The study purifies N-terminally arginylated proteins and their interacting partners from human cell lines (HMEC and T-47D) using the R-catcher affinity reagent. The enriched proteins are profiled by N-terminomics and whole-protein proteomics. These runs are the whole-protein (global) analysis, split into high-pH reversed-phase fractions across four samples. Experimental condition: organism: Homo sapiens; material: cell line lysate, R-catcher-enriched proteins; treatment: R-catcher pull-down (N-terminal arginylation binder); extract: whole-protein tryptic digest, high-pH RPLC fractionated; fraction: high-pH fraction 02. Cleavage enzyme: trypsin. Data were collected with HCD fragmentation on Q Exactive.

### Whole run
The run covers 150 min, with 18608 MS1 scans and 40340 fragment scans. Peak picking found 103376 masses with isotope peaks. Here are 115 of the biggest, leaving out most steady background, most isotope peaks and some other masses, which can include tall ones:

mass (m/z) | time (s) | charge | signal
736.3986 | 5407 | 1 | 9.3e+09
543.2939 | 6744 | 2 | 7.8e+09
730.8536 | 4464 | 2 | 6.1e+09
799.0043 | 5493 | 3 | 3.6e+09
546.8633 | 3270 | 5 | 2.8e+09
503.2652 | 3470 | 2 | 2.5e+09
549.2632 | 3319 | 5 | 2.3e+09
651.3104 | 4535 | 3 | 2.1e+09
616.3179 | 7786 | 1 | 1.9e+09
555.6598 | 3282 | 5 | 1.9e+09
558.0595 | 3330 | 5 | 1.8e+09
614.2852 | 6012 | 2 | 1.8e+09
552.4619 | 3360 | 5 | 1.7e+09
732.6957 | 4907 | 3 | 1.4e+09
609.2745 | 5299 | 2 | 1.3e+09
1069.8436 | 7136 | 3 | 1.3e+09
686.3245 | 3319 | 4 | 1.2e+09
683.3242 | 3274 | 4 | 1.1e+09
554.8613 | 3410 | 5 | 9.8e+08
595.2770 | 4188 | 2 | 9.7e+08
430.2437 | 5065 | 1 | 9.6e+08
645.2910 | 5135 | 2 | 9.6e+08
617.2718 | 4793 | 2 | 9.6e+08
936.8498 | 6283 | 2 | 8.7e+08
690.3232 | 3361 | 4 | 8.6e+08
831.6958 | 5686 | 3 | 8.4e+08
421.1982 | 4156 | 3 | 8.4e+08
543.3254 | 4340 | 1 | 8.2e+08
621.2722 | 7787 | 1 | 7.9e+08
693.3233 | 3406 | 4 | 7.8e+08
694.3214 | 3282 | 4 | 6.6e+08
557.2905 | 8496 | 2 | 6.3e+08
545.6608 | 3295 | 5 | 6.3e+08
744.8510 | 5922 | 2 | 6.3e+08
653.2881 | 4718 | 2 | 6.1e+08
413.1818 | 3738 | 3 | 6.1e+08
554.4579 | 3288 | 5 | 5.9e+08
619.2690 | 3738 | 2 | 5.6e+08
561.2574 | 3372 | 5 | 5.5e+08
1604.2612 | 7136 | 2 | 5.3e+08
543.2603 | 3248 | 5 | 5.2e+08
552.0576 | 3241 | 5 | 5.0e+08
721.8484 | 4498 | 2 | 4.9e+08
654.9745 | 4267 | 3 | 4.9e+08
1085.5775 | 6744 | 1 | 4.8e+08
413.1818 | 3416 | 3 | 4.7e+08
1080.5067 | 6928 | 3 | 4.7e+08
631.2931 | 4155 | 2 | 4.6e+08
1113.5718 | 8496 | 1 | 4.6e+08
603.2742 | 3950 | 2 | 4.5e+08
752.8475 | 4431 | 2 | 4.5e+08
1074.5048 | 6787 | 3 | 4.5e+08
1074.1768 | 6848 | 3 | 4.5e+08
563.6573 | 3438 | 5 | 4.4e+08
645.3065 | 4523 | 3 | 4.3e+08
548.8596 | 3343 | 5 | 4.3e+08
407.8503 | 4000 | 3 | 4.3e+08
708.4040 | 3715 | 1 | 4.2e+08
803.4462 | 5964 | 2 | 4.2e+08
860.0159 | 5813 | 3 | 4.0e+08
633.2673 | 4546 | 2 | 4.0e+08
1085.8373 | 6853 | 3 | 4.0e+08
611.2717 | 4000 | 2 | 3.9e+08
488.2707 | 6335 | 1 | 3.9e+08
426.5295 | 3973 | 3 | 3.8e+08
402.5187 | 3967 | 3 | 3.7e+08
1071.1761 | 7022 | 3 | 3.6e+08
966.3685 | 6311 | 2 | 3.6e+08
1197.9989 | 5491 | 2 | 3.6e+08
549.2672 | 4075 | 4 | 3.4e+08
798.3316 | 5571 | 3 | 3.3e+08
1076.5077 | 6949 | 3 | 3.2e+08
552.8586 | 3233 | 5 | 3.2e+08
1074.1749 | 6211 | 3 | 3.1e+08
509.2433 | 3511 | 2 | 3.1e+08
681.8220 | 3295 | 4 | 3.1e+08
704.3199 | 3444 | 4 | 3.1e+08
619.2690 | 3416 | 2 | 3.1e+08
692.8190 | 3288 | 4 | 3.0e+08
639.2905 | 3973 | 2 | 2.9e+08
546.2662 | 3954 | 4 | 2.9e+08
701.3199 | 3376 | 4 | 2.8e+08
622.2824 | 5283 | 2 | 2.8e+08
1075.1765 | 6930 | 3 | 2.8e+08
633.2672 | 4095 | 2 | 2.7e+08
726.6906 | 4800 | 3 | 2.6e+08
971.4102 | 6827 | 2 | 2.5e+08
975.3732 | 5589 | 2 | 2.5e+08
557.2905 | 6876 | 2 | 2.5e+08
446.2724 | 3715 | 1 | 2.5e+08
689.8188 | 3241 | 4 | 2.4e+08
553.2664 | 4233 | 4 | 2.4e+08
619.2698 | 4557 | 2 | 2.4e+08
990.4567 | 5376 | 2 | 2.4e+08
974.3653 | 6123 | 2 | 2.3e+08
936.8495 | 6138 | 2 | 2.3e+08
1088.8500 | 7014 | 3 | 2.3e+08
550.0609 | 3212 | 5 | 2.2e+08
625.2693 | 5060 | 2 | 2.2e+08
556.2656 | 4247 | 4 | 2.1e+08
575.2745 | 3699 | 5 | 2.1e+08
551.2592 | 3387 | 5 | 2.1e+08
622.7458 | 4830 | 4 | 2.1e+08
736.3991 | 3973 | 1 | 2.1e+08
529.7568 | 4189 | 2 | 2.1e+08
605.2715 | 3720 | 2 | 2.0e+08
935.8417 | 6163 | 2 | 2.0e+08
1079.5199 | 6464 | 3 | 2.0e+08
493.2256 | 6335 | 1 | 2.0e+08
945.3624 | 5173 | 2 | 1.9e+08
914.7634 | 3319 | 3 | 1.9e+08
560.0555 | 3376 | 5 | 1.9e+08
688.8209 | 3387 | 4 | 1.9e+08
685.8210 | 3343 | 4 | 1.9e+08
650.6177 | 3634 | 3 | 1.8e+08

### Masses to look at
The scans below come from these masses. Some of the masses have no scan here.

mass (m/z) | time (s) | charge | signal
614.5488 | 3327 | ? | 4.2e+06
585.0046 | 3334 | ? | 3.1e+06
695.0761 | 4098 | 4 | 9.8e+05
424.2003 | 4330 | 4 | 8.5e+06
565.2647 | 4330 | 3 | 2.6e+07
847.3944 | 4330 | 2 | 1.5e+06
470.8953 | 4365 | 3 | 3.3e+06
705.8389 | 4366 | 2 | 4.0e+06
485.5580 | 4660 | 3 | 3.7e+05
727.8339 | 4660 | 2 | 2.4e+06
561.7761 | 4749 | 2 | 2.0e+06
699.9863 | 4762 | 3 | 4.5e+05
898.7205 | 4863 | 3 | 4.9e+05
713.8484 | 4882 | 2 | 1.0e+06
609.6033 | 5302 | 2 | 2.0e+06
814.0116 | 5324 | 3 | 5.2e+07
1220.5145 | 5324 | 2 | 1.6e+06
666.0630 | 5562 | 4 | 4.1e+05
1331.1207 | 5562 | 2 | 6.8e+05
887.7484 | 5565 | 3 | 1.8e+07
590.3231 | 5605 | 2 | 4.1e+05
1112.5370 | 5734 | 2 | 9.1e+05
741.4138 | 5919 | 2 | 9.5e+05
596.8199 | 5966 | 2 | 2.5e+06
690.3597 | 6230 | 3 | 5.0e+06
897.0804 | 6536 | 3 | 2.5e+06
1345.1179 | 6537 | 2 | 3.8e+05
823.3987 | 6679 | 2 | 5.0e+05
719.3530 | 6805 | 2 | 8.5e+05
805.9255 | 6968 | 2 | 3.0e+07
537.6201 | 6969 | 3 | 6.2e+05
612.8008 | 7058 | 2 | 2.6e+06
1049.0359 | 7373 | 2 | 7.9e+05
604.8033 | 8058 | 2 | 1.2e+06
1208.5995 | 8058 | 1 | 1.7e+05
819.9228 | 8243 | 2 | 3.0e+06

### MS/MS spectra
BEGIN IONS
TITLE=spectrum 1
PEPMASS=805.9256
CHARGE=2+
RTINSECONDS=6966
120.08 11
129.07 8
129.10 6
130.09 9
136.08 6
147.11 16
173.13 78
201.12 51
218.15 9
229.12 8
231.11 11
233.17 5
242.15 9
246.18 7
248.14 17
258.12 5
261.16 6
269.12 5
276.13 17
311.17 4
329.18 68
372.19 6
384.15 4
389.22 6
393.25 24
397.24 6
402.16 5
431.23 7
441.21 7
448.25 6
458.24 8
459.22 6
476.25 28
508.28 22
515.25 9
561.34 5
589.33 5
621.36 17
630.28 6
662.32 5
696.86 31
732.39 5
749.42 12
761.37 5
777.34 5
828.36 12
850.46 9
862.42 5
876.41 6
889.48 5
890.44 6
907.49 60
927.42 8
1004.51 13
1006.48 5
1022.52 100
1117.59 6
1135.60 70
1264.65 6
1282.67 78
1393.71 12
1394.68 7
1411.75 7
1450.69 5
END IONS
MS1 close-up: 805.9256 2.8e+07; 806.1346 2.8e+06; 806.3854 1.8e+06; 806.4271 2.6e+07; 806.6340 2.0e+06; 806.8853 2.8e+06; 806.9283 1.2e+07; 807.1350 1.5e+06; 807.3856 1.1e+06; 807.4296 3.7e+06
Identified fragments:
* 120.08 = immonium F
* 129.10 = y1-H2O
* 130.09 = y1-NH3
* 147.11 = y1
* 173.13 = a2
* 201.12 = b2
* 229.12 = int LD
* 233.17 = int FL-CO
* 242.15 = int LQ
* 246.18 = y2
* 248.14 = int QF-CO
* 261.16 = int FL
* 276.13 = int QF
* 311.17 = b3-H2O
* 329.18 = b3
* 389.22 = int LQF
* 393.25 = y3
* 402.16 = int DGTQ
* 448.25 = a4
* 458.24 = b4-H2O
* 459.22 = b4-NH3
* 476.25 = b4
* 508.28 = y4
* 561.34 = a5
* 589.33 = b5
* 621.36 = y5
* 696.86 = y12-H2O++
* 732.39 = y6-NH3
* 749.42 = y6
* 850.46 = y7
* 889.48 = y8-H2O
* 907.49 = y8
* 1004.51 = y9-H2O
* 1022.52 = y9
* 1117.59 = y10-H2O
* 1135.60 = y10
* 1264.65 = y11-H2O
* 1282.67 = y11
* 1393.71 = y12-NH3
Candidate sequences:
* SLQFLDGTQLDFVK, probability 0.99

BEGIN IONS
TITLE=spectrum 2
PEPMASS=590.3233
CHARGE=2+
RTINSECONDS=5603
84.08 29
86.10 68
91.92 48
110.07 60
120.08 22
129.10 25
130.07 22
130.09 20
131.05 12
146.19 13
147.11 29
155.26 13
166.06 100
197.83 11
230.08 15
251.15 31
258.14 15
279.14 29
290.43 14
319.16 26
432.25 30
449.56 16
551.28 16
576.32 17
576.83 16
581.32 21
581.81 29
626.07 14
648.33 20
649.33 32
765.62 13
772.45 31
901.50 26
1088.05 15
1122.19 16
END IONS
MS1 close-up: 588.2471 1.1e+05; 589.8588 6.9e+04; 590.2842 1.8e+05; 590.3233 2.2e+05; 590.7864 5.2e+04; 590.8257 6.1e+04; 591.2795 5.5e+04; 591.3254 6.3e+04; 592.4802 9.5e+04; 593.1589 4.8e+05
Identified fragments:
* 84.08 = immonium K-NH3
* 86.10 = immonium L/I
* 110.07 = immonium H
* 129.10 = y1-H2O
* 130.09 = y1-NH3
* 147.11 = y1
* 166.06 = b1
* 251.15 = a2
* 279.14 = b2
* 319.16 = y3
* 432.25 = y4
* 581.32 = precursor-H2O++
* 581.81 = precursor-NH3++
* 649.33 = b5
* 772.45 = y7
* 901.50 = y8
Candidate sequences:
* [+27.9949]-HIEIQVLGDK, probability 0.90

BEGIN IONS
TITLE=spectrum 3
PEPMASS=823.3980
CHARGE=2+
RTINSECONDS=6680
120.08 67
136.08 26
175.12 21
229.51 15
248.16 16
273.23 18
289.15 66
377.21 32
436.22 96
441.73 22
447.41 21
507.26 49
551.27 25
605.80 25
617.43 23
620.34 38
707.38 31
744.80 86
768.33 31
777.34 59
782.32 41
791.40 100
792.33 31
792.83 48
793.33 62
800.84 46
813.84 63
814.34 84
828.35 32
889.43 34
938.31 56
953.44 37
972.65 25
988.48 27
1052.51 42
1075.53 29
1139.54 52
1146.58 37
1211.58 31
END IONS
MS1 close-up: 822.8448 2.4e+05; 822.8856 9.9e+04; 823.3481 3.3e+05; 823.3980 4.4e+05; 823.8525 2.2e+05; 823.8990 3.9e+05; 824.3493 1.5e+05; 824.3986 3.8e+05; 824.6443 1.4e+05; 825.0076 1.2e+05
Identified fragments:
* 120.08 = immonium F
* 175.12 = y1
* 289.15 = b2
* 377.21 = y3
* 436.22 = b3
* 507.26 = b4
* 605.80 = y11++
* 620.34 = y5
* 791.40 = precursor-CH4SO++
* 889.43 = y8-CH4SO
* 953.44 = y8
* 1052.51 = y9
* 1139.54 = y10
* 1146.58 = y11-CH4SO
Candidate sequences:
* [+27.9949]-FLFASVM[+15.9949]ADKDTTR, probability 0.85

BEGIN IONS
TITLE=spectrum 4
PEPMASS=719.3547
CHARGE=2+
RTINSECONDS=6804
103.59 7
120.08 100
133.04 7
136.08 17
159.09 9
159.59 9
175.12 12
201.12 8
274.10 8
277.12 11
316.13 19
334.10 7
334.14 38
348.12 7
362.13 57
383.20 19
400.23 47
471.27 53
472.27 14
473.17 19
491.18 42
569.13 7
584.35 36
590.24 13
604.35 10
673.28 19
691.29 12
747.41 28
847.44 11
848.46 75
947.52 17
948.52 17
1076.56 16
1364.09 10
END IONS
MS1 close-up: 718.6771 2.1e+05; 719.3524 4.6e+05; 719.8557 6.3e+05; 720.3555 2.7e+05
Identified fragments:
* 120.08 = immonium F
* 136.08 = immonium Y
* 175.12 = y1
* 201.12 = int VT
* 277.12 = int FE
* 334.14 = a3
* 362.13 = b3
* 383.20 = y3-NH3
* 400.23 = y3
* 471.27 = y4
* 473.17 = b4-H2O
* 491.18 = b4
* 584.35 = y5
* 590.24 = b5
* 673.28 = b6-H2O
* 691.29 = b6
* 747.41 = y6
* 848.46 = y7
* 947.52 = y8
* 948.52 = y8 isotope
* 1076.56 = y9
Candidate sequences:
* [+27.9949]-EGFEVTYLAPQR, probability 0.90

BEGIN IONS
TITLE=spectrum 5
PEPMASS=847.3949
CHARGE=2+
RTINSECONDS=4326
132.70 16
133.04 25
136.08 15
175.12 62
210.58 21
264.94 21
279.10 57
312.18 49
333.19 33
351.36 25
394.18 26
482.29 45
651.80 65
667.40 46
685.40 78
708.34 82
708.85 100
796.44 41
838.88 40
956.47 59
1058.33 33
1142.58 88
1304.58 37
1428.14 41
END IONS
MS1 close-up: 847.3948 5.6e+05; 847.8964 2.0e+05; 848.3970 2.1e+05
Identified fragments:
* 133.04 = immonium C(cam)
* 136.08 = immonium Y
* 175.12 = y1
* 279.10 = b2
* 312.18 = y2
* 482.29 = y4
* 651.80 = y11++
* 667.40 = y6
* 708.34 = y12++
* 708.85 = y12++ isotope
* 796.44 = y7
* 838.88 = precursor-NH3++
* 956.47 = y8
* 1142.58 = y10
Candidate sequences:
* YDLC[+57.0215]SVC[+57.0215]EGKGLHR, probability 0.99

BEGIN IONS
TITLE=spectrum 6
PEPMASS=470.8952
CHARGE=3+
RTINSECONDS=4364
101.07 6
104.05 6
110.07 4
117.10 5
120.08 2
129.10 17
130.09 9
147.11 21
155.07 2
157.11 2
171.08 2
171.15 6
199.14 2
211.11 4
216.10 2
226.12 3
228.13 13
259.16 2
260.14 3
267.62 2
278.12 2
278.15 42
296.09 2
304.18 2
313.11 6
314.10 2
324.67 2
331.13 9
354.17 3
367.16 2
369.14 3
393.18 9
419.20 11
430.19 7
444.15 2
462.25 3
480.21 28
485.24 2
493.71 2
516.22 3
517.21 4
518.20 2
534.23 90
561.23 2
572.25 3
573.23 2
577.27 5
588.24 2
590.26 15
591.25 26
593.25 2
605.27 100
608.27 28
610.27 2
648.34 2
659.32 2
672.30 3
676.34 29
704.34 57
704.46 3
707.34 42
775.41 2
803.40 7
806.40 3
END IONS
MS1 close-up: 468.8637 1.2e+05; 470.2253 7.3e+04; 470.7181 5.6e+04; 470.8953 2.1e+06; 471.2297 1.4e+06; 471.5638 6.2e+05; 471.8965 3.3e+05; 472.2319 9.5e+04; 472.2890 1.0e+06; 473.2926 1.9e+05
Identified fragments:
* 101.07 = immonium Q
* 104.05 = immonium M
* 120.08 = immonium F
* 129.10 = y1-H2O
* 130.09 = y1-NH3
* 147.11 = y1
* 171.15 = int VV-CO
* 199.14 = int VV
* 216.10 = int QS
* 228.13 = int VQ
* 260.14 = y2-H2O
* 267.62 = b4++
* 278.15 = y2
* 304.18 = b2
* 313.11 = int QSD-H2O
* 331.13 = int QSD
* 354.17 = y6++
* 393.18 = y3
* 419.20 = b3
* 430.19 = int VQSD
* 480.21 = y4
* 516.22 = b4-H2O
* 517.21 = b4-NH3
* 534.23 = b4
* 577.27 = a5
* 588.24 = b5-NH3
* 590.26 = y5-H2O
* 591.25 = y5-NH3
* 605.27 = b5
* 608.27 = y5
* 676.34 = a6
* 704.34 = b6
* 707.34 = y6
* 775.41 = a7
* 803.40 = b7
* 806.40 = y7
Candidate sequences:
* RFDDAVVQSDMK, probability 0.99

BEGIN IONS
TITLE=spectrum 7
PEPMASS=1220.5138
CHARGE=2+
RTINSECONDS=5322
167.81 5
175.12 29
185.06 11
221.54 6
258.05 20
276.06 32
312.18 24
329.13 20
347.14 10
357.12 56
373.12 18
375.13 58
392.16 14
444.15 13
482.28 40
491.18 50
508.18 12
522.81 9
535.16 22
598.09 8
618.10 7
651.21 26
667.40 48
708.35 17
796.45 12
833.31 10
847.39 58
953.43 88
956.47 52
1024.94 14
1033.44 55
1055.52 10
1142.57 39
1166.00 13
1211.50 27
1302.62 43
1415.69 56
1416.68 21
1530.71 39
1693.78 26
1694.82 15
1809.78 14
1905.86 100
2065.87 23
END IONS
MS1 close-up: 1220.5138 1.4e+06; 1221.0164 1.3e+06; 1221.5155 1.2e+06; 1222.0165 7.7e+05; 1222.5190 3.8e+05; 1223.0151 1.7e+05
Against scan 5, this peptide measures about 746.24 Da heavier. Recurring here: that scan's y1, y2, y4, y6, y7, y8, y10 and y12++.
Identified fragments:
* 175.12 = y1
* 258.05 = b2-H2O
* 276.06 = b2
* 312.18 = y2
* 347.14 = a3
* 357.12 = b3-H2O
* 373.12 = int C[+57.0215]PD
* 375.13 = b3
* 482.28 = y4
* 491.18 = int PDYD
* 535.16 = b4
* 667.40 = y6
* 708.35 = y12++
* 796.45 = y7
* 847.39 = y14++
* 953.43 = y16++
* 956.47 = y8
* 1024.94 = y17-NH3++
* 1033.44 = y17++
* 1055.52 = y9
* 1142.57 = y10
* 1211.50 = precursor-H2O++
* 1302.62 = y11
* 1415.69 = y12
* 1530.71 = y13
* 1693.78 = y14
* 1905.86 = y16
* 2065.87 = y17
Candidate sequences:
* [+27.9949]-C[+57.0215]SVC[+57.0215]PDYDLC[+57.0215]SVC[+57.0215]EGKGLHR, probability 0.90

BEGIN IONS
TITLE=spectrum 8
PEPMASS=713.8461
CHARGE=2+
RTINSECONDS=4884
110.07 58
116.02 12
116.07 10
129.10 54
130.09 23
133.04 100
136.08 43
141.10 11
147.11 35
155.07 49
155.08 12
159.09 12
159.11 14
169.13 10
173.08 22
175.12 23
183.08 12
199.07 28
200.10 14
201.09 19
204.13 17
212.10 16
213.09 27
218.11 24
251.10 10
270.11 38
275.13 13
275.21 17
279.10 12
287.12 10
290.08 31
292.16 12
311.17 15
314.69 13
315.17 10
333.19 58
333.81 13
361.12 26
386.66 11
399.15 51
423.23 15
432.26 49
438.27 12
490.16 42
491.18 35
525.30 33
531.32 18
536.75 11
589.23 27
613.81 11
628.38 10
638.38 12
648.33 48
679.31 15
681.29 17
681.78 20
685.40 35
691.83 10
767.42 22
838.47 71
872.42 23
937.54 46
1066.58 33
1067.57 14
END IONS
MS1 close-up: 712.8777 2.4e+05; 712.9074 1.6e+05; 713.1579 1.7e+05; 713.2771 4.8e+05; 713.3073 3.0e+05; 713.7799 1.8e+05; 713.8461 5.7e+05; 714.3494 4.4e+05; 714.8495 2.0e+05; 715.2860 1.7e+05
Identified fragments:
* 129.10 = y1-H2O
* 130.09 = y1-NH3
* 133.04 = immonium C(cam)
* 136.08 = immonium Y
* 147.11 = y1
* 183.08 = b2-H2O
* 201.09 = b2
* 275.21 = y2
* 361.12 = b3
* 438.27 = y3
* 490.16 = b4
* 525.30 = y4
* 589.23 = b5
* 613.81 = y10++
* 638.38 = y5
* 767.42 = y6
* 838.47 = y7
* 937.54 = y8
* 1066.58 = y9
Candidate sequences:
* [+27.9949]-TAC[+57.0215]EVAEISYKK, probability 0.90

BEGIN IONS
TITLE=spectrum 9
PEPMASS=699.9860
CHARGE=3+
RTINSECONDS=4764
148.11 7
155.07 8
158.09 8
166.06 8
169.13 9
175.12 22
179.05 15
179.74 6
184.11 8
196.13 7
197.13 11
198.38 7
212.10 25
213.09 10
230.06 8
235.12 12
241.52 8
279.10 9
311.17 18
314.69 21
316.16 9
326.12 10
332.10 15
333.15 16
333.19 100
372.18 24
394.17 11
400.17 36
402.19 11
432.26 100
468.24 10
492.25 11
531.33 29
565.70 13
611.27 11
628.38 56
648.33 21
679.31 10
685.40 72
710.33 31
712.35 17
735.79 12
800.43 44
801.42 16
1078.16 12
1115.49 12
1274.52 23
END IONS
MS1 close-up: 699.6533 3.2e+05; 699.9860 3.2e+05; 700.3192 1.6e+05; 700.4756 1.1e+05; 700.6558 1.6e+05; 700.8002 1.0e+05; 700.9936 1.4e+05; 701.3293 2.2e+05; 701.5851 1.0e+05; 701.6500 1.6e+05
Identified fragments:
* 158.09 = y1-NH3
* 169.13 = int PV-CO
* 175.12 = y1
* 184.11 = int PN-CO
* 197.13 = int PV
* 212.10 = int PN
* 235.12 = int HP
* 311.17 = int PNV
* 314.69 = y6++
* 316.16 = y3-NH3
* 332.10 = int GC[+57.0215]N
* 333.19 = y3
* 432.26 = y4
* 531.33 = y5
* 628.38 = y6
* 685.40 = y7
* 735.79 = b13++
* 1274.52 = y12-NH3
Candidate sequences:
* M[+15.9949]VHPNVIC[+57.0215]DGC[+57.0215]NGPVVGTR, probability 0.85

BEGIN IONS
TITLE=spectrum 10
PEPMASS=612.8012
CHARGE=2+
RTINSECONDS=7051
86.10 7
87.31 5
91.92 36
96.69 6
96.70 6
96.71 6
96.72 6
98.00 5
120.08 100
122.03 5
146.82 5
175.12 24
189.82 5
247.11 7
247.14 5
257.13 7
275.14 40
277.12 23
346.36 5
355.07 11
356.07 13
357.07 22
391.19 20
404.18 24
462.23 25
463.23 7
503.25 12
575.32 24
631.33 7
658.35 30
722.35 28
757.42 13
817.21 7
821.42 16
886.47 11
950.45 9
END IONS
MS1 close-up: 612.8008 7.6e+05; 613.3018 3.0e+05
Identified fragments:
* 86.10 = immonium L/I
* 120.08 = immonium F
* 175.12 = y1
* 247.11 = int VM[+15.9949]
* 247.14 = a2
* 257.13 = b2-H2O
* 275.14 = b2
* 277.12 = int FE
* 391.19 = y3
* 404.18 = b3
* 462.23 = y4
* 503.25 = b4
* 575.32 = y5
* 658.35 = y6-CH4SO
* 722.35 = y6
* 757.42 = y7-CH4SO
* 821.42 = y7
* 950.45 = y8
Candidate sequences:
* [+27.9949]-VFEVM[+15.9949]LATDR, probability 0.85

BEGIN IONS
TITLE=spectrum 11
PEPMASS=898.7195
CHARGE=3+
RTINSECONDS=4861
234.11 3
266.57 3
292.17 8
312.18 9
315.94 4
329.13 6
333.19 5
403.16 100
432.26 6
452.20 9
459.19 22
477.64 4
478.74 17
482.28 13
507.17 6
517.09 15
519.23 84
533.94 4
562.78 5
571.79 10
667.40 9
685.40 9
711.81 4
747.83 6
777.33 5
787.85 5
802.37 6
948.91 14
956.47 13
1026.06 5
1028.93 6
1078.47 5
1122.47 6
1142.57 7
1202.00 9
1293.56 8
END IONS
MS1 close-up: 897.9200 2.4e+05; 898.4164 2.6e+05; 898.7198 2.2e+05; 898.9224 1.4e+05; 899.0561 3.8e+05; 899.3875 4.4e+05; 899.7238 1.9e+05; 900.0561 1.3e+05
Compared with scan 5, the neutral mass is about 1000.36 Da heavier. Shared peaks include scan 5's y2, y4, y6, y8 and y10.
Identified fragments:
* 292.17 = b2
* 312.18 = y2
* 452.20 = b3
* 478.74 = y8++
* 482.28 = y4
* 507.17 = int C[+57.0215]SVC[+57.0215]
* 562.78 = y10-H2O++
* 571.79 = y10++
* 667.40 = y6
* 948.91 = y16++
* 956.47 = y8
* 1028.93 = y17++
* 1078.47 = y18++
* 1142.57 = y10
* 1202.00 = y20++
* 1293.56 = y11
Candidate sequences:
* YKC[+57.0215]SVC[+57.0215]PDYDLC[+47.9847]SVC[+57.0215]EGKGLHR, probability 0.90

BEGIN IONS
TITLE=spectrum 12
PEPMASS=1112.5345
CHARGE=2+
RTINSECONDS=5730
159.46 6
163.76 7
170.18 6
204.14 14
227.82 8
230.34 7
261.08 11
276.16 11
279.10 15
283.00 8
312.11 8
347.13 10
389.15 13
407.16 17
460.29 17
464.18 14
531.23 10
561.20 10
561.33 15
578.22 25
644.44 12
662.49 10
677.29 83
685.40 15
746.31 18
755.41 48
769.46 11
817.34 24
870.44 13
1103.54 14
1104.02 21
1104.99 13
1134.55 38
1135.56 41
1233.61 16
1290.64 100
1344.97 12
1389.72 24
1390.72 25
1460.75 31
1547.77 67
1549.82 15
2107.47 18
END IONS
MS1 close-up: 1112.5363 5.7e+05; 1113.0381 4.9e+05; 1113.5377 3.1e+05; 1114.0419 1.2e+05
Identified fragments:
* 261.08 = b2-H2O
* 276.16 = y2
* 279.10 = b2
* 389.15 = b3-H2O
* 407.16 = b3
* 460.29 = y4
* 464.18 = b4
* 561.20 = b5-NH3
* 561.33 = y5
* 578.22 = b5
* 677.29 = b6
* 746.31 = b7-H2O
* 755.41 = y7
* 817.34 = b8-H2O
* 870.44 = y8
* 1103.54 = precursor-H2O++
* 1104.02 = precursor-NH3++
* 1134.55 = y10
* 1135.56 = y10 isotope
* 1233.61 = y11
* 1290.64 = y12
* 1389.72 = y13
* 1390.72 = y13 isotope
* 1460.75 = y14
* 1547.77 = y15
Candidate sequences:
* [+27.9949]-YSQGNVSAVGVTYDGHTALTR, probability 0.90

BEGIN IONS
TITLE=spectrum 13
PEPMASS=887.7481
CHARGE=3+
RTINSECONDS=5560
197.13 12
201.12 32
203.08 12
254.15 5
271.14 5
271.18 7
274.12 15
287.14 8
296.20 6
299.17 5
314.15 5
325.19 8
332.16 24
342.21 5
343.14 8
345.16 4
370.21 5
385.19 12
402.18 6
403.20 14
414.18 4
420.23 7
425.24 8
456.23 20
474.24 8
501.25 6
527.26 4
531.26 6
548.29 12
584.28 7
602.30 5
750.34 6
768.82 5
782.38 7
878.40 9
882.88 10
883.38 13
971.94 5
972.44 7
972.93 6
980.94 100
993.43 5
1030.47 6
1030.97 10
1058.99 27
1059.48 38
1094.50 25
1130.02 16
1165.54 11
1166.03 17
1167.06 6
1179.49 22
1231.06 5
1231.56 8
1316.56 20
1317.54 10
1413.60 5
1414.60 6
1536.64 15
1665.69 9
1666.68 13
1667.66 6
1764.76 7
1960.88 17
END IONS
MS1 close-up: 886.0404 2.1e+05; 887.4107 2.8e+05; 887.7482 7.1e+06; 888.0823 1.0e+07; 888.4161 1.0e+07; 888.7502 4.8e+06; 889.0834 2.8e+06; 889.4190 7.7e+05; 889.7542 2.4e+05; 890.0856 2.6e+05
Identified fragments:
* 197.13 = int VP
* 201.12 = b2
* 203.08 = int MA
* 254.15 = int GVP
* 271.14 = int AAAG
* 274.12 = int C[+57.0215]L
* 296.20 = int VPV
* 299.17 = int AAGV
* 314.15 = b3-H2O
* 325.19 = int AGVP
* 332.16 = b3
* 345.16 = int MAAA
* 385.19 = b4-H2O
* 402.18 = int QC[+57.0215]L
* 403.20 = b4
* 420.23 = y3
* 425.24 = int PVVE
* 456.23 = b5-H2O
* 474.24 = b5
* 527.26 = b6-H2O
* 531.26 = y4-NH3
* 548.29 = y4
* 584.28 = b7-H2O
* 602.30 = b7
* 750.34 = y6
* 768.82 = y13++
* 878.40 = y7
* 882.88 = y15++
* 883.38 = y15++ isotope
* 971.94 = y17-H2O++
* 972.44 = y17-H2O++ isotope
* 980.94 = y17++
* 993.43 = y8
* 1030.47 = y18++
* 1030.97 = y18++ isotope
* 1058.99 = y19++
* 1059.48 = y19++ isotope
* 1094.50 = y20++
* 1130.02 = y21++
* 1165.54 = y22++
* 1166.03 = y22++ isotope
* 1179.49 = y10
* 1231.06 = y23++
* 1231.56 = y23++ isotope
* 1316.56 = y11
* 1536.64 = y13
* 1665.69 = y14
* 1666.68 = y14 isotope
* 1764.76 = y15
* 1960.88 = y17
Candidate sequences:
* SIMAAAGVPVVEGYHGEDQSDQC[+57.0215]LK, probability 0.99

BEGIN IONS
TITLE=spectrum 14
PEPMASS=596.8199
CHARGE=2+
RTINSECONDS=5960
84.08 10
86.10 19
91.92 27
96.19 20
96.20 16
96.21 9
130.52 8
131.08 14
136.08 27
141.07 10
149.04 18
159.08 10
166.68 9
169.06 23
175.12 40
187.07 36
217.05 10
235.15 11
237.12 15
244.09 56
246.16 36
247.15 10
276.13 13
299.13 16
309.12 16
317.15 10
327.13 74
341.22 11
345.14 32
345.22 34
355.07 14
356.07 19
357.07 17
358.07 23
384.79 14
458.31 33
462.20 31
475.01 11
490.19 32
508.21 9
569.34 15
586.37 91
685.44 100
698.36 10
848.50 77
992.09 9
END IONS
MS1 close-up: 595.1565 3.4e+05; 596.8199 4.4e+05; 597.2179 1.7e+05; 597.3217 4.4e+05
Identified fragments:
* 86.10 = immonium L/I
* 136.08 = immonium Y
* 159.08 = a2
* 169.06 = b2-H2O
* 175.12 = y1
* 187.07 = b2
* 244.09 = b3
* 246.16 = y2
* 317.15 = a4
* 327.13 = b4-H2O
* 341.22 = int VQI
* 345.14 = b4
* 345.22 = y3
* 458.31 = y4
* 490.19 = b5-H2O
* 508.21 = b5
* 569.34 = y5-NH3
* 586.37 = y5
* 685.44 = y6
* 848.50 = y7
Candidate sequences:
* [+27.9949]-SAGTYVQIVAR, probability 0.90

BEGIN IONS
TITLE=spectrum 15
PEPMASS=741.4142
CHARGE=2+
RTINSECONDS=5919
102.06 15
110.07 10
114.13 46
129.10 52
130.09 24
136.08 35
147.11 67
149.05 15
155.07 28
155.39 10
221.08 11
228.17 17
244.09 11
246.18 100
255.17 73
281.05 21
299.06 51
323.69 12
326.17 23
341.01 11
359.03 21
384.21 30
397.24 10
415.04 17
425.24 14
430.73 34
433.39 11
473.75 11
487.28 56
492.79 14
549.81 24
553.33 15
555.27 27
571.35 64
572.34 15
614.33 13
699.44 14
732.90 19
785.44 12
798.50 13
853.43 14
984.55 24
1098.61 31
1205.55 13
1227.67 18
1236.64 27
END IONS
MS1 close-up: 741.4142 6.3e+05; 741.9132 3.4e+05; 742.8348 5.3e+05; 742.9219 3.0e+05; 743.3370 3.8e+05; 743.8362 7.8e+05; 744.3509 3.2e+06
Identified fragments:
* 102.06 = immonium E
* 129.10 = y1-H2O
* 130.09 = y1-NH3
* 147.11 = y1
* 228.17 = y2-H2O
* 244.09 = int EN
* 246.18 = y2
* 255.17 = b2
* 326.17 = int PLD
* 384.21 = b3
* 425.24 = int PLDV
* 492.79 = y9++
* 549.81 = y10++
* 553.33 = y5-H2O
* 555.27 = b5
* 571.35 = y5
* 614.33 = y11++
* 699.44 = y6
* 732.90 = precursor-NH3++
* 798.50 = y7
* 984.55 = y9
* 1098.61 = y10
* 1227.67 = y11
* 1236.64 = b11
Candidate sequences:
* [+27.9949]-ILENGEVKPLDVK, probability 0.85

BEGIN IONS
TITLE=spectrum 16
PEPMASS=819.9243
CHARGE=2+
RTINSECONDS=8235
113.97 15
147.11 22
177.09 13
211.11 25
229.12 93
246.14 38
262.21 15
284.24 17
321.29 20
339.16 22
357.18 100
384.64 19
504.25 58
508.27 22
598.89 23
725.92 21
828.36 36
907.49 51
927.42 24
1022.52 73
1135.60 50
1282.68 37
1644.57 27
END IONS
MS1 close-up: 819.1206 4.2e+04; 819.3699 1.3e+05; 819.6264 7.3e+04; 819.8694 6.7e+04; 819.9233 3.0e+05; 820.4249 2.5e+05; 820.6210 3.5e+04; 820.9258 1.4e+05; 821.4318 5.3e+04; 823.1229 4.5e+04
Against scan 1, this peptide measures about 28.00 Da heavier. The peaks in common include that scan's y1, y4, y8, y9, y10 and y11. Moved by the same mass: that scan's b2 to 229.12, b3 to 357.18, b4 to 504.25.
Identified fragments:
* 147.11 = y1
* 211.11 = b2-H2O
* 229.12 = b2
* 339.16 = b3-H2O
* 357.18 = b3
* 504.25 = b4
* 508.27 = y4
* 907.49 = y8
* 1022.52 = y9
* 1135.60 = y10
* 1282.68 = y11
Candidate sequences:
* [+27.9949]-SLQFLDGTQLDFVK, probability 0.85

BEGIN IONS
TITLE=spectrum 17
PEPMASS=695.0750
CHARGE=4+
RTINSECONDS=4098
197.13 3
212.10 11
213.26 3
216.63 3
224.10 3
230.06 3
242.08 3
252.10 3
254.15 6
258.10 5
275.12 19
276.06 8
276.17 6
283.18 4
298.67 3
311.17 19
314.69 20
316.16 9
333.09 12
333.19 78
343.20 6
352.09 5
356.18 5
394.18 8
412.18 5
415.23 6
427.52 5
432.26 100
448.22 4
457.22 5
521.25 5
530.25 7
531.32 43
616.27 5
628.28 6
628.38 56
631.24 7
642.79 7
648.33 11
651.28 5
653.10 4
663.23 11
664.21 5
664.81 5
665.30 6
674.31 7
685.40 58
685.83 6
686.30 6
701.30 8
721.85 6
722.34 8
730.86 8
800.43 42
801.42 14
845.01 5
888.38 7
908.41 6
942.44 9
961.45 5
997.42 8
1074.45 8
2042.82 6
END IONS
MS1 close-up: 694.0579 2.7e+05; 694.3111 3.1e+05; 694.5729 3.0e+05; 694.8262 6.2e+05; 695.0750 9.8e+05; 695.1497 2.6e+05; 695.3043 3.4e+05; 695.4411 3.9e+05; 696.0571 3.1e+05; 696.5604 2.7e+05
Compared with scan 9, this peptide measures about 679.33 Da heavier. Recurring here: that scan's y3, y4, y5, y6, y6++ and y7.
Identified fragments:
* 197.13 = int PV
* 212.10 = int PN
* 216.63 = y4++
* 254.15 = int GPV
* 276.06 = int C[+57.0215]D
* 276.17 = y2
* 311.17 = int PNV
* 314.69 = y6++
* 316.16 = y3-NH3
* 333.09 = int C[+57.0215]DG
* 333.19 = y3
* 343.20 = y7++
* 415.23 = y4-NH3
* 432.26 = y4
* 531.32 = y5
* 628.38 = y6
* 685.40 = y7
* 942.44 = y9-NH3
Candidate sequences:
* QEAPRNMVHPNVIC[+57.0215]DGC[+57.0215]NGPVVGTR, probability 0.90

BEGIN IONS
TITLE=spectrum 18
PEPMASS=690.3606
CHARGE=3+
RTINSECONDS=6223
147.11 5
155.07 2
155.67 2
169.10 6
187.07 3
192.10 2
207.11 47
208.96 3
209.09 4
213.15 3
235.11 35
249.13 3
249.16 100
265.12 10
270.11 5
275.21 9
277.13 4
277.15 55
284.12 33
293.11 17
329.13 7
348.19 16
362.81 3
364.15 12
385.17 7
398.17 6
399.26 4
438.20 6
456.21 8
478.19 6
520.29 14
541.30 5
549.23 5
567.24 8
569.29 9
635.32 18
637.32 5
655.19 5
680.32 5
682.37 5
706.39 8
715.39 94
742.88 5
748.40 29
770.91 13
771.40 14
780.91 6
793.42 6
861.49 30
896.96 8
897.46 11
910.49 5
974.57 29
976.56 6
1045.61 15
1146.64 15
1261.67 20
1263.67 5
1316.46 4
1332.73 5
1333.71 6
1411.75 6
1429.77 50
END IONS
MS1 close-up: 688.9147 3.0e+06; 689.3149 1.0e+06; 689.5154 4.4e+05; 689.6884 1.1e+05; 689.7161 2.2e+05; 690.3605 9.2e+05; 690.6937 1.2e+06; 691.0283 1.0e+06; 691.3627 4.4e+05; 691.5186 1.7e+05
Identified fragments:
* 147.11 = y1
* 169.10 = int PA
* 187.07 = int AD
* 207.11 = int YA-CO
* 235.11 = int YA
* 249.16 = a2
* 265.12 = int YE-CO
* 275.21 = y2
* 277.15 = b2
* 284.12 = int PAD
* 293.11 = int YE
* 348.19 = b3
* 364.15 = int AYE
* 385.17 = int PADT
* 398.17 = int YAY
* 399.26 = int TALL
* 456.21 = int PADTA
* 520.29 = y4
* 569.29 = int PADTAL
* 635.32 = y5
* 706.39 = y13-H2O++
* 715.39 = y13++
* 748.40 = y6
* 770.91 = y14-H2O++
* 771.40 = y14-NH3++
* 861.49 = y7
* 896.96 = y16++
* 897.46 = y16++ isotope
* 974.57 = y8
* 1045.61 = y9
* 1261.67 = y11
* 1411.75 = y13-H2O
* 1429.77 = y13
Candidate sequences:
* LYAYEPADTALLLDNMKK, probability 0.99

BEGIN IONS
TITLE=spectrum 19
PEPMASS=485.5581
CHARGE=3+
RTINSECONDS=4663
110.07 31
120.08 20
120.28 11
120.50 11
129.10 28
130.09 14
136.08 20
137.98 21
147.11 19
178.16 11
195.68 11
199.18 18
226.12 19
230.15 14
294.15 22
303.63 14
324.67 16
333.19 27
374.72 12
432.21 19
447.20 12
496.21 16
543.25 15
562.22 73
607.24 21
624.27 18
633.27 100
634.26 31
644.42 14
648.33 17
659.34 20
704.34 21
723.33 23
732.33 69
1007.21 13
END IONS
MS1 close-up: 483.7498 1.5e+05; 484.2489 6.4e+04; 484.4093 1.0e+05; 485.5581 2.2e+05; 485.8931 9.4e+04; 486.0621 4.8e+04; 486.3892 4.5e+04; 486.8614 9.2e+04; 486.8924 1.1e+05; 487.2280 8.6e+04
Identified fragments:
* 120.08 = immonium F
* 129.10 = y1-H2O
* 130.09 = y1-NH3
* 147.11 = y1
* 230.15 = y2-CH4SO
* 294.15 = y2
* 303.63 = y5-H2O++
* 432.21 = y4-CH4SO
* 447.20 = b3
* 496.21 = y4
* 562.22 = b4
* 607.24 = y5-NH3
* 624.27 = y5
* 633.27 = b5
* 659.34 = y6-CH4SO
* 704.34 = a6
* 723.33 = y6
* 732.33 = b6
Candidate sequences:
* [+27.9949]-RFDDAVVQSDM[+15.9949]K, probability 0.85

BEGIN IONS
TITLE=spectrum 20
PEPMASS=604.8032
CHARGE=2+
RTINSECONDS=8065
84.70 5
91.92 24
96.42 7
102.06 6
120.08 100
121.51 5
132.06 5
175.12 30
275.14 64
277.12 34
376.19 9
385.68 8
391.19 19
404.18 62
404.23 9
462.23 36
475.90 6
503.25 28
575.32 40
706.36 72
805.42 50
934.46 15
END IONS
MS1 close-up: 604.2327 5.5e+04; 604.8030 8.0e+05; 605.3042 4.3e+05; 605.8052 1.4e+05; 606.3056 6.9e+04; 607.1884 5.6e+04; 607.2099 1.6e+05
Relative to scan 10, the neutral mass is about 16.00 Da lighter. The peaks in common include that scan's b2, b3, b4, y1, y3, y4 and y5. Moved by the same mass: that scan's y6 to 706.36, y7 to 805.42, y8 to 934.46.
Identified fragments:
* 102.06 = immonium E
* 120.08 = immonium F
* 175.12 = y1
* 275.14 = b2
* 277.12 = int FE
* 376.19 = a3
* 391.19 = y3
* 404.18 = b3
* 462.23 = y4
* 503.25 = b4
* 575.32 = y5
* 706.36 = y6
* 805.42 = y7
* 934.46 = y8
Candidate sequences:
* [+27.9949]-VFEVMLATDR, probability 0.90

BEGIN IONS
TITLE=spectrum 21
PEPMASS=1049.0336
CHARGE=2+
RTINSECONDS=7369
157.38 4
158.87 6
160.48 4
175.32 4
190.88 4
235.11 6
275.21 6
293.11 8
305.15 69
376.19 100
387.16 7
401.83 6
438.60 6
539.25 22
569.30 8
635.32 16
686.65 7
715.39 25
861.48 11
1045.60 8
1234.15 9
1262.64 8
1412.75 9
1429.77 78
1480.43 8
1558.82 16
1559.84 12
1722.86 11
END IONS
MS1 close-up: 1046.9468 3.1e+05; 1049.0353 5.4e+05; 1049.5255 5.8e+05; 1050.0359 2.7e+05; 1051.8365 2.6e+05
Identified fragments:
* 235.11 = int YA
* 275.21 = y2
* 293.11 = int YE
* 305.15 = b2
* 376.19 = b3
* 539.25 = b4
* 569.30 = int PADTAL
* 635.32 = y5
* 715.39 = y13++
* 861.48 = y7
* 1045.60 = y9
* 1412.75 = y13-NH3
* 1429.77 = y13
* 1558.82 = y14
Candidate sequences:
* [+27.9949]-LYAYEPADTALLLDNMKK, probability 0.40

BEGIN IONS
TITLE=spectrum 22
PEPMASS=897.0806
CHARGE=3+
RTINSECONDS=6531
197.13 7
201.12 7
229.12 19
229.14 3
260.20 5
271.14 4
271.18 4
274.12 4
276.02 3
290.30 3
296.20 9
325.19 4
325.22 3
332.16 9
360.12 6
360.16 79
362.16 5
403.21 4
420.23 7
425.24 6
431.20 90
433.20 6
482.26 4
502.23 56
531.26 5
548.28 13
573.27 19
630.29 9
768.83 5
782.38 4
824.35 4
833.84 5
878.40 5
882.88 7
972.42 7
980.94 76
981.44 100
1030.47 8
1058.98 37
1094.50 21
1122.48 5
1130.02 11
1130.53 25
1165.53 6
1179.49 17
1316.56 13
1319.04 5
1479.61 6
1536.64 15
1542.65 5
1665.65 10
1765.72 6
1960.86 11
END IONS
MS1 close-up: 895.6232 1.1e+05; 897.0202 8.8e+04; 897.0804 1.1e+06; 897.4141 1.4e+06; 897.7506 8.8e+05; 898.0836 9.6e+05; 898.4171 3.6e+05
Against scan 13, this peptide measures about 28.00 Da heavier. Recurring here: scan 13's y15++, y17, y17++, y18++, y19++, y20++, y21++ and y22++. Shifted by that mass: that scan's b2 to 229.12, b3 to 360.16, b4 to 431.20, b5 to 502.23, b7 to 630.29.
Identified fragments:
* 197.13 = int VP
* 201.12 = a2
* 229.12 = b2
* 260.20 = y2
* 271.14 = int AAAG
* 274.12 = int C[+57.0215]L
* 296.20 = int VPV
* 325.19 = int AGVP
* 332.16 = y5++
* 360.16 = b3
* 403.21 = y3-NH3
* 420.23 = y3
* 425.24 = int PVVE
* 431.20 = b4
* 482.26 = int PVVEG
* 502.23 = b5
* 531.26 = y4-NH3
* 548.28 = y4
* 573.27 = b6
* 630.29 = b7
* 768.83 = y13++
* 824.35 = y14-H2O++
* 878.40 = y7
* 882.88 = y15++
* 972.42 = y17-NH3++
* 980.94 = y17++
* 981.44 = y17++ isotope
* 1030.47 = y18++
* 1058.98 = y19++
* 1094.50 = y20++
* 1122.48 = y9
* 1130.02 = y21++
* 1130.53 = y21++ isotope
* 1165.53 = y22++
* 1179.49 = y10
* 1316.56 = y11
* 1479.61 = y12
* 1536.64 = y13
* 1960.86 = y17
Candidate sequences:
* [+27.9949]-SIMAAAGVPVVEGYHGEDQSDQC[+57.0215]LK, probability 0.90

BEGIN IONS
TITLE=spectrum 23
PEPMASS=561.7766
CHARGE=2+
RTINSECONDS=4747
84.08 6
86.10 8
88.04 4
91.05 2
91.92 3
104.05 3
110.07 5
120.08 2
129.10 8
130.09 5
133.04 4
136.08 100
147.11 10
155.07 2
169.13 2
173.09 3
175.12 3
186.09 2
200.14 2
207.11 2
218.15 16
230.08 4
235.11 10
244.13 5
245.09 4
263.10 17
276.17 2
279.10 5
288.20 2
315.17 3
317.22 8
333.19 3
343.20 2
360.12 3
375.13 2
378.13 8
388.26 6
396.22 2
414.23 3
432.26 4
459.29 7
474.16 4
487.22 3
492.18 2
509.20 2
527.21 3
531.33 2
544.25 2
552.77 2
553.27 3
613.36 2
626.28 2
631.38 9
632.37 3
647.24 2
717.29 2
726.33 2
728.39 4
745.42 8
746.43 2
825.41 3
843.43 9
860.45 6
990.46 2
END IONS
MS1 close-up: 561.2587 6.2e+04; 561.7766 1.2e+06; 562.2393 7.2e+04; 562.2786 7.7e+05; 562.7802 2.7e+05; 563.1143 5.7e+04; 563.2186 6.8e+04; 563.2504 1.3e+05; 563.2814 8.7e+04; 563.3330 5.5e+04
Identified fragments:
* 84.08 = immonium K-NH3
* 88.04 = immonium D
* 129.10 = y1-H2O
* 130.09 = y1-NH3
* 136.08 = immonium Y
* 147.11 = y1
* 173.09 = int AT
* 186.09 = int NA
* 200.14 = y2-H2O
* 218.15 = y2
* 230.08 = int DN
* 235.11 = a2
* 244.13 = int ATA
* 245.09 = b2-H2O
* 263.10 = b2
* 279.10 = int YD
* 315.17 = int ATAA
* 317.22 = y3
* 343.20 = int TAAV
* 360.12 = b3-H2O
* 378.13 = b3
* 388.26 = y4
* 459.29 = y5
* 474.16 = b4-H2O
* 492.18 = b4
* 552.77 = precursor-H2O++
* 553.27 = precursor-NH3++
* 613.36 = y7-H2O
* 631.38 = y7
* 717.29 = b7-H2O
* 728.39 = y8-NH3
* 745.42 = y8
* 843.43 = y9-NH3
* 860.45 = y9
Candidate sequences:
* [+27.9949]-AYDNATAAVAK, probability 0.70

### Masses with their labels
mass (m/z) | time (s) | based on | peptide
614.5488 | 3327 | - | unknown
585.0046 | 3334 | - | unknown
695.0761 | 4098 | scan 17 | QEAPRNMVHPNVIC[+57.0215]DGC[+57.0215]NGPVVGTR
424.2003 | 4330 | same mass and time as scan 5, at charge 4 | YDLC[+57.0215]SVC[+57.0215]EGKGLHR
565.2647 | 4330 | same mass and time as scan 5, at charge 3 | YDLC[+57.0215]SVC[+57.0215]EGKGLHR
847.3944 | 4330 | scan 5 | YDLC[+57.0215]SVC[+57.0215]EGKGLHR
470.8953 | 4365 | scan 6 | RFDDAVVQSDMK
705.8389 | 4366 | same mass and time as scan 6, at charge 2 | RFDDAVVQSDMK
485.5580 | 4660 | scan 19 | [+27.9949]-RFDDAVVQSDM[+15.9949]K
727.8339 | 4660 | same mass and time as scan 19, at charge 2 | [+27.9949]-RFDDAVVQSDM[+15.9949]K
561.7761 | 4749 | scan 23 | [+27.9949]-AYDNATAAVAK (uncertain)
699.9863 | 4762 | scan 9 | M[+15.9949]VHPNVIC[+57.0215]DGC[+57.0215]NGPVVGTR
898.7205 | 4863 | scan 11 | YKC[+57.0215]SVC[+57.0215]PDYDLC[+47.9847]SVC[+57.0215]EGKGLHR
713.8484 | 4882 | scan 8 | [+27.9949]-TAC[+57.0215]EVAEISYKK
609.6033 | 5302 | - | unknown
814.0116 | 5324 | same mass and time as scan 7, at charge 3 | [+27.9949]-C[+57.0215]SVC[+57.0215]PDYDLC[+57.0215]SVC[+57.0215]EGKGLHR
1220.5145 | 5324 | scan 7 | [+27.9949]-C[+57.0215]SVC[+57.0215]PDYDLC[+57.0215]SVC[+57.0215]EGKGLHR
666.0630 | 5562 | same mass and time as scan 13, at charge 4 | SIMAAAGVPVVEGYHGEDQSDQC[+57.0215]LK
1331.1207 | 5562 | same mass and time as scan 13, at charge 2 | SIMAAAGVPVVEGYHGEDQSDQC[+57.0215]LK
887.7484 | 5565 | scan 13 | SIMAAAGVPVVEGYHGEDQSDQC[+57.0215]LK
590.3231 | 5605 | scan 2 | [+27.9949]-HIEIQVLGDK
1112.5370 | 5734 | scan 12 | [+27.9949]-YSQGNVSAVGVTYDGHTALTR
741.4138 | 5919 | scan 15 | [+27.9949]-ILENGEVKPLDVK
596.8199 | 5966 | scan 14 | [+27.9949]-SAGTYVQIVAR
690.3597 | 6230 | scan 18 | LYAYEPADTALLLDNMKK
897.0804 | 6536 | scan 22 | [+27.9949]-SIMAAAGVPVVEGYHGEDQSDQC[+57.0215]LK
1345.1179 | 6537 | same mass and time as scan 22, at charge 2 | [+27.9949]-SIMAAAGVPVVEGYHGEDQSDQC[+57.0215]LK
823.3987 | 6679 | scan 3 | [+27.9949]-FLFASVM[+15.9949]ADKDTTR
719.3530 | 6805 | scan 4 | [+27.9949]-EGFEVTYLAPQR
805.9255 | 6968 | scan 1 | SLQFLDGTQLDFVK
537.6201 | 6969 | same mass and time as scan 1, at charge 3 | SLQFLDGTQLDFVK
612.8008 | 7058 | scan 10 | [+27.9949]-VFEVM[+15.9949]LATDR
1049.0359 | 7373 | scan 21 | [+27.9949]-LYAYEPADTALLLDNMKK (only a guess)
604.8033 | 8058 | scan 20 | [+27.9949]-VFEVMLATDR
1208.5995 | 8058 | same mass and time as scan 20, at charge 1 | [+27.9949]-VFEVMLATDR
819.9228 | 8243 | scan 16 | [+27.9949]-SLQFLDGTQLDFVK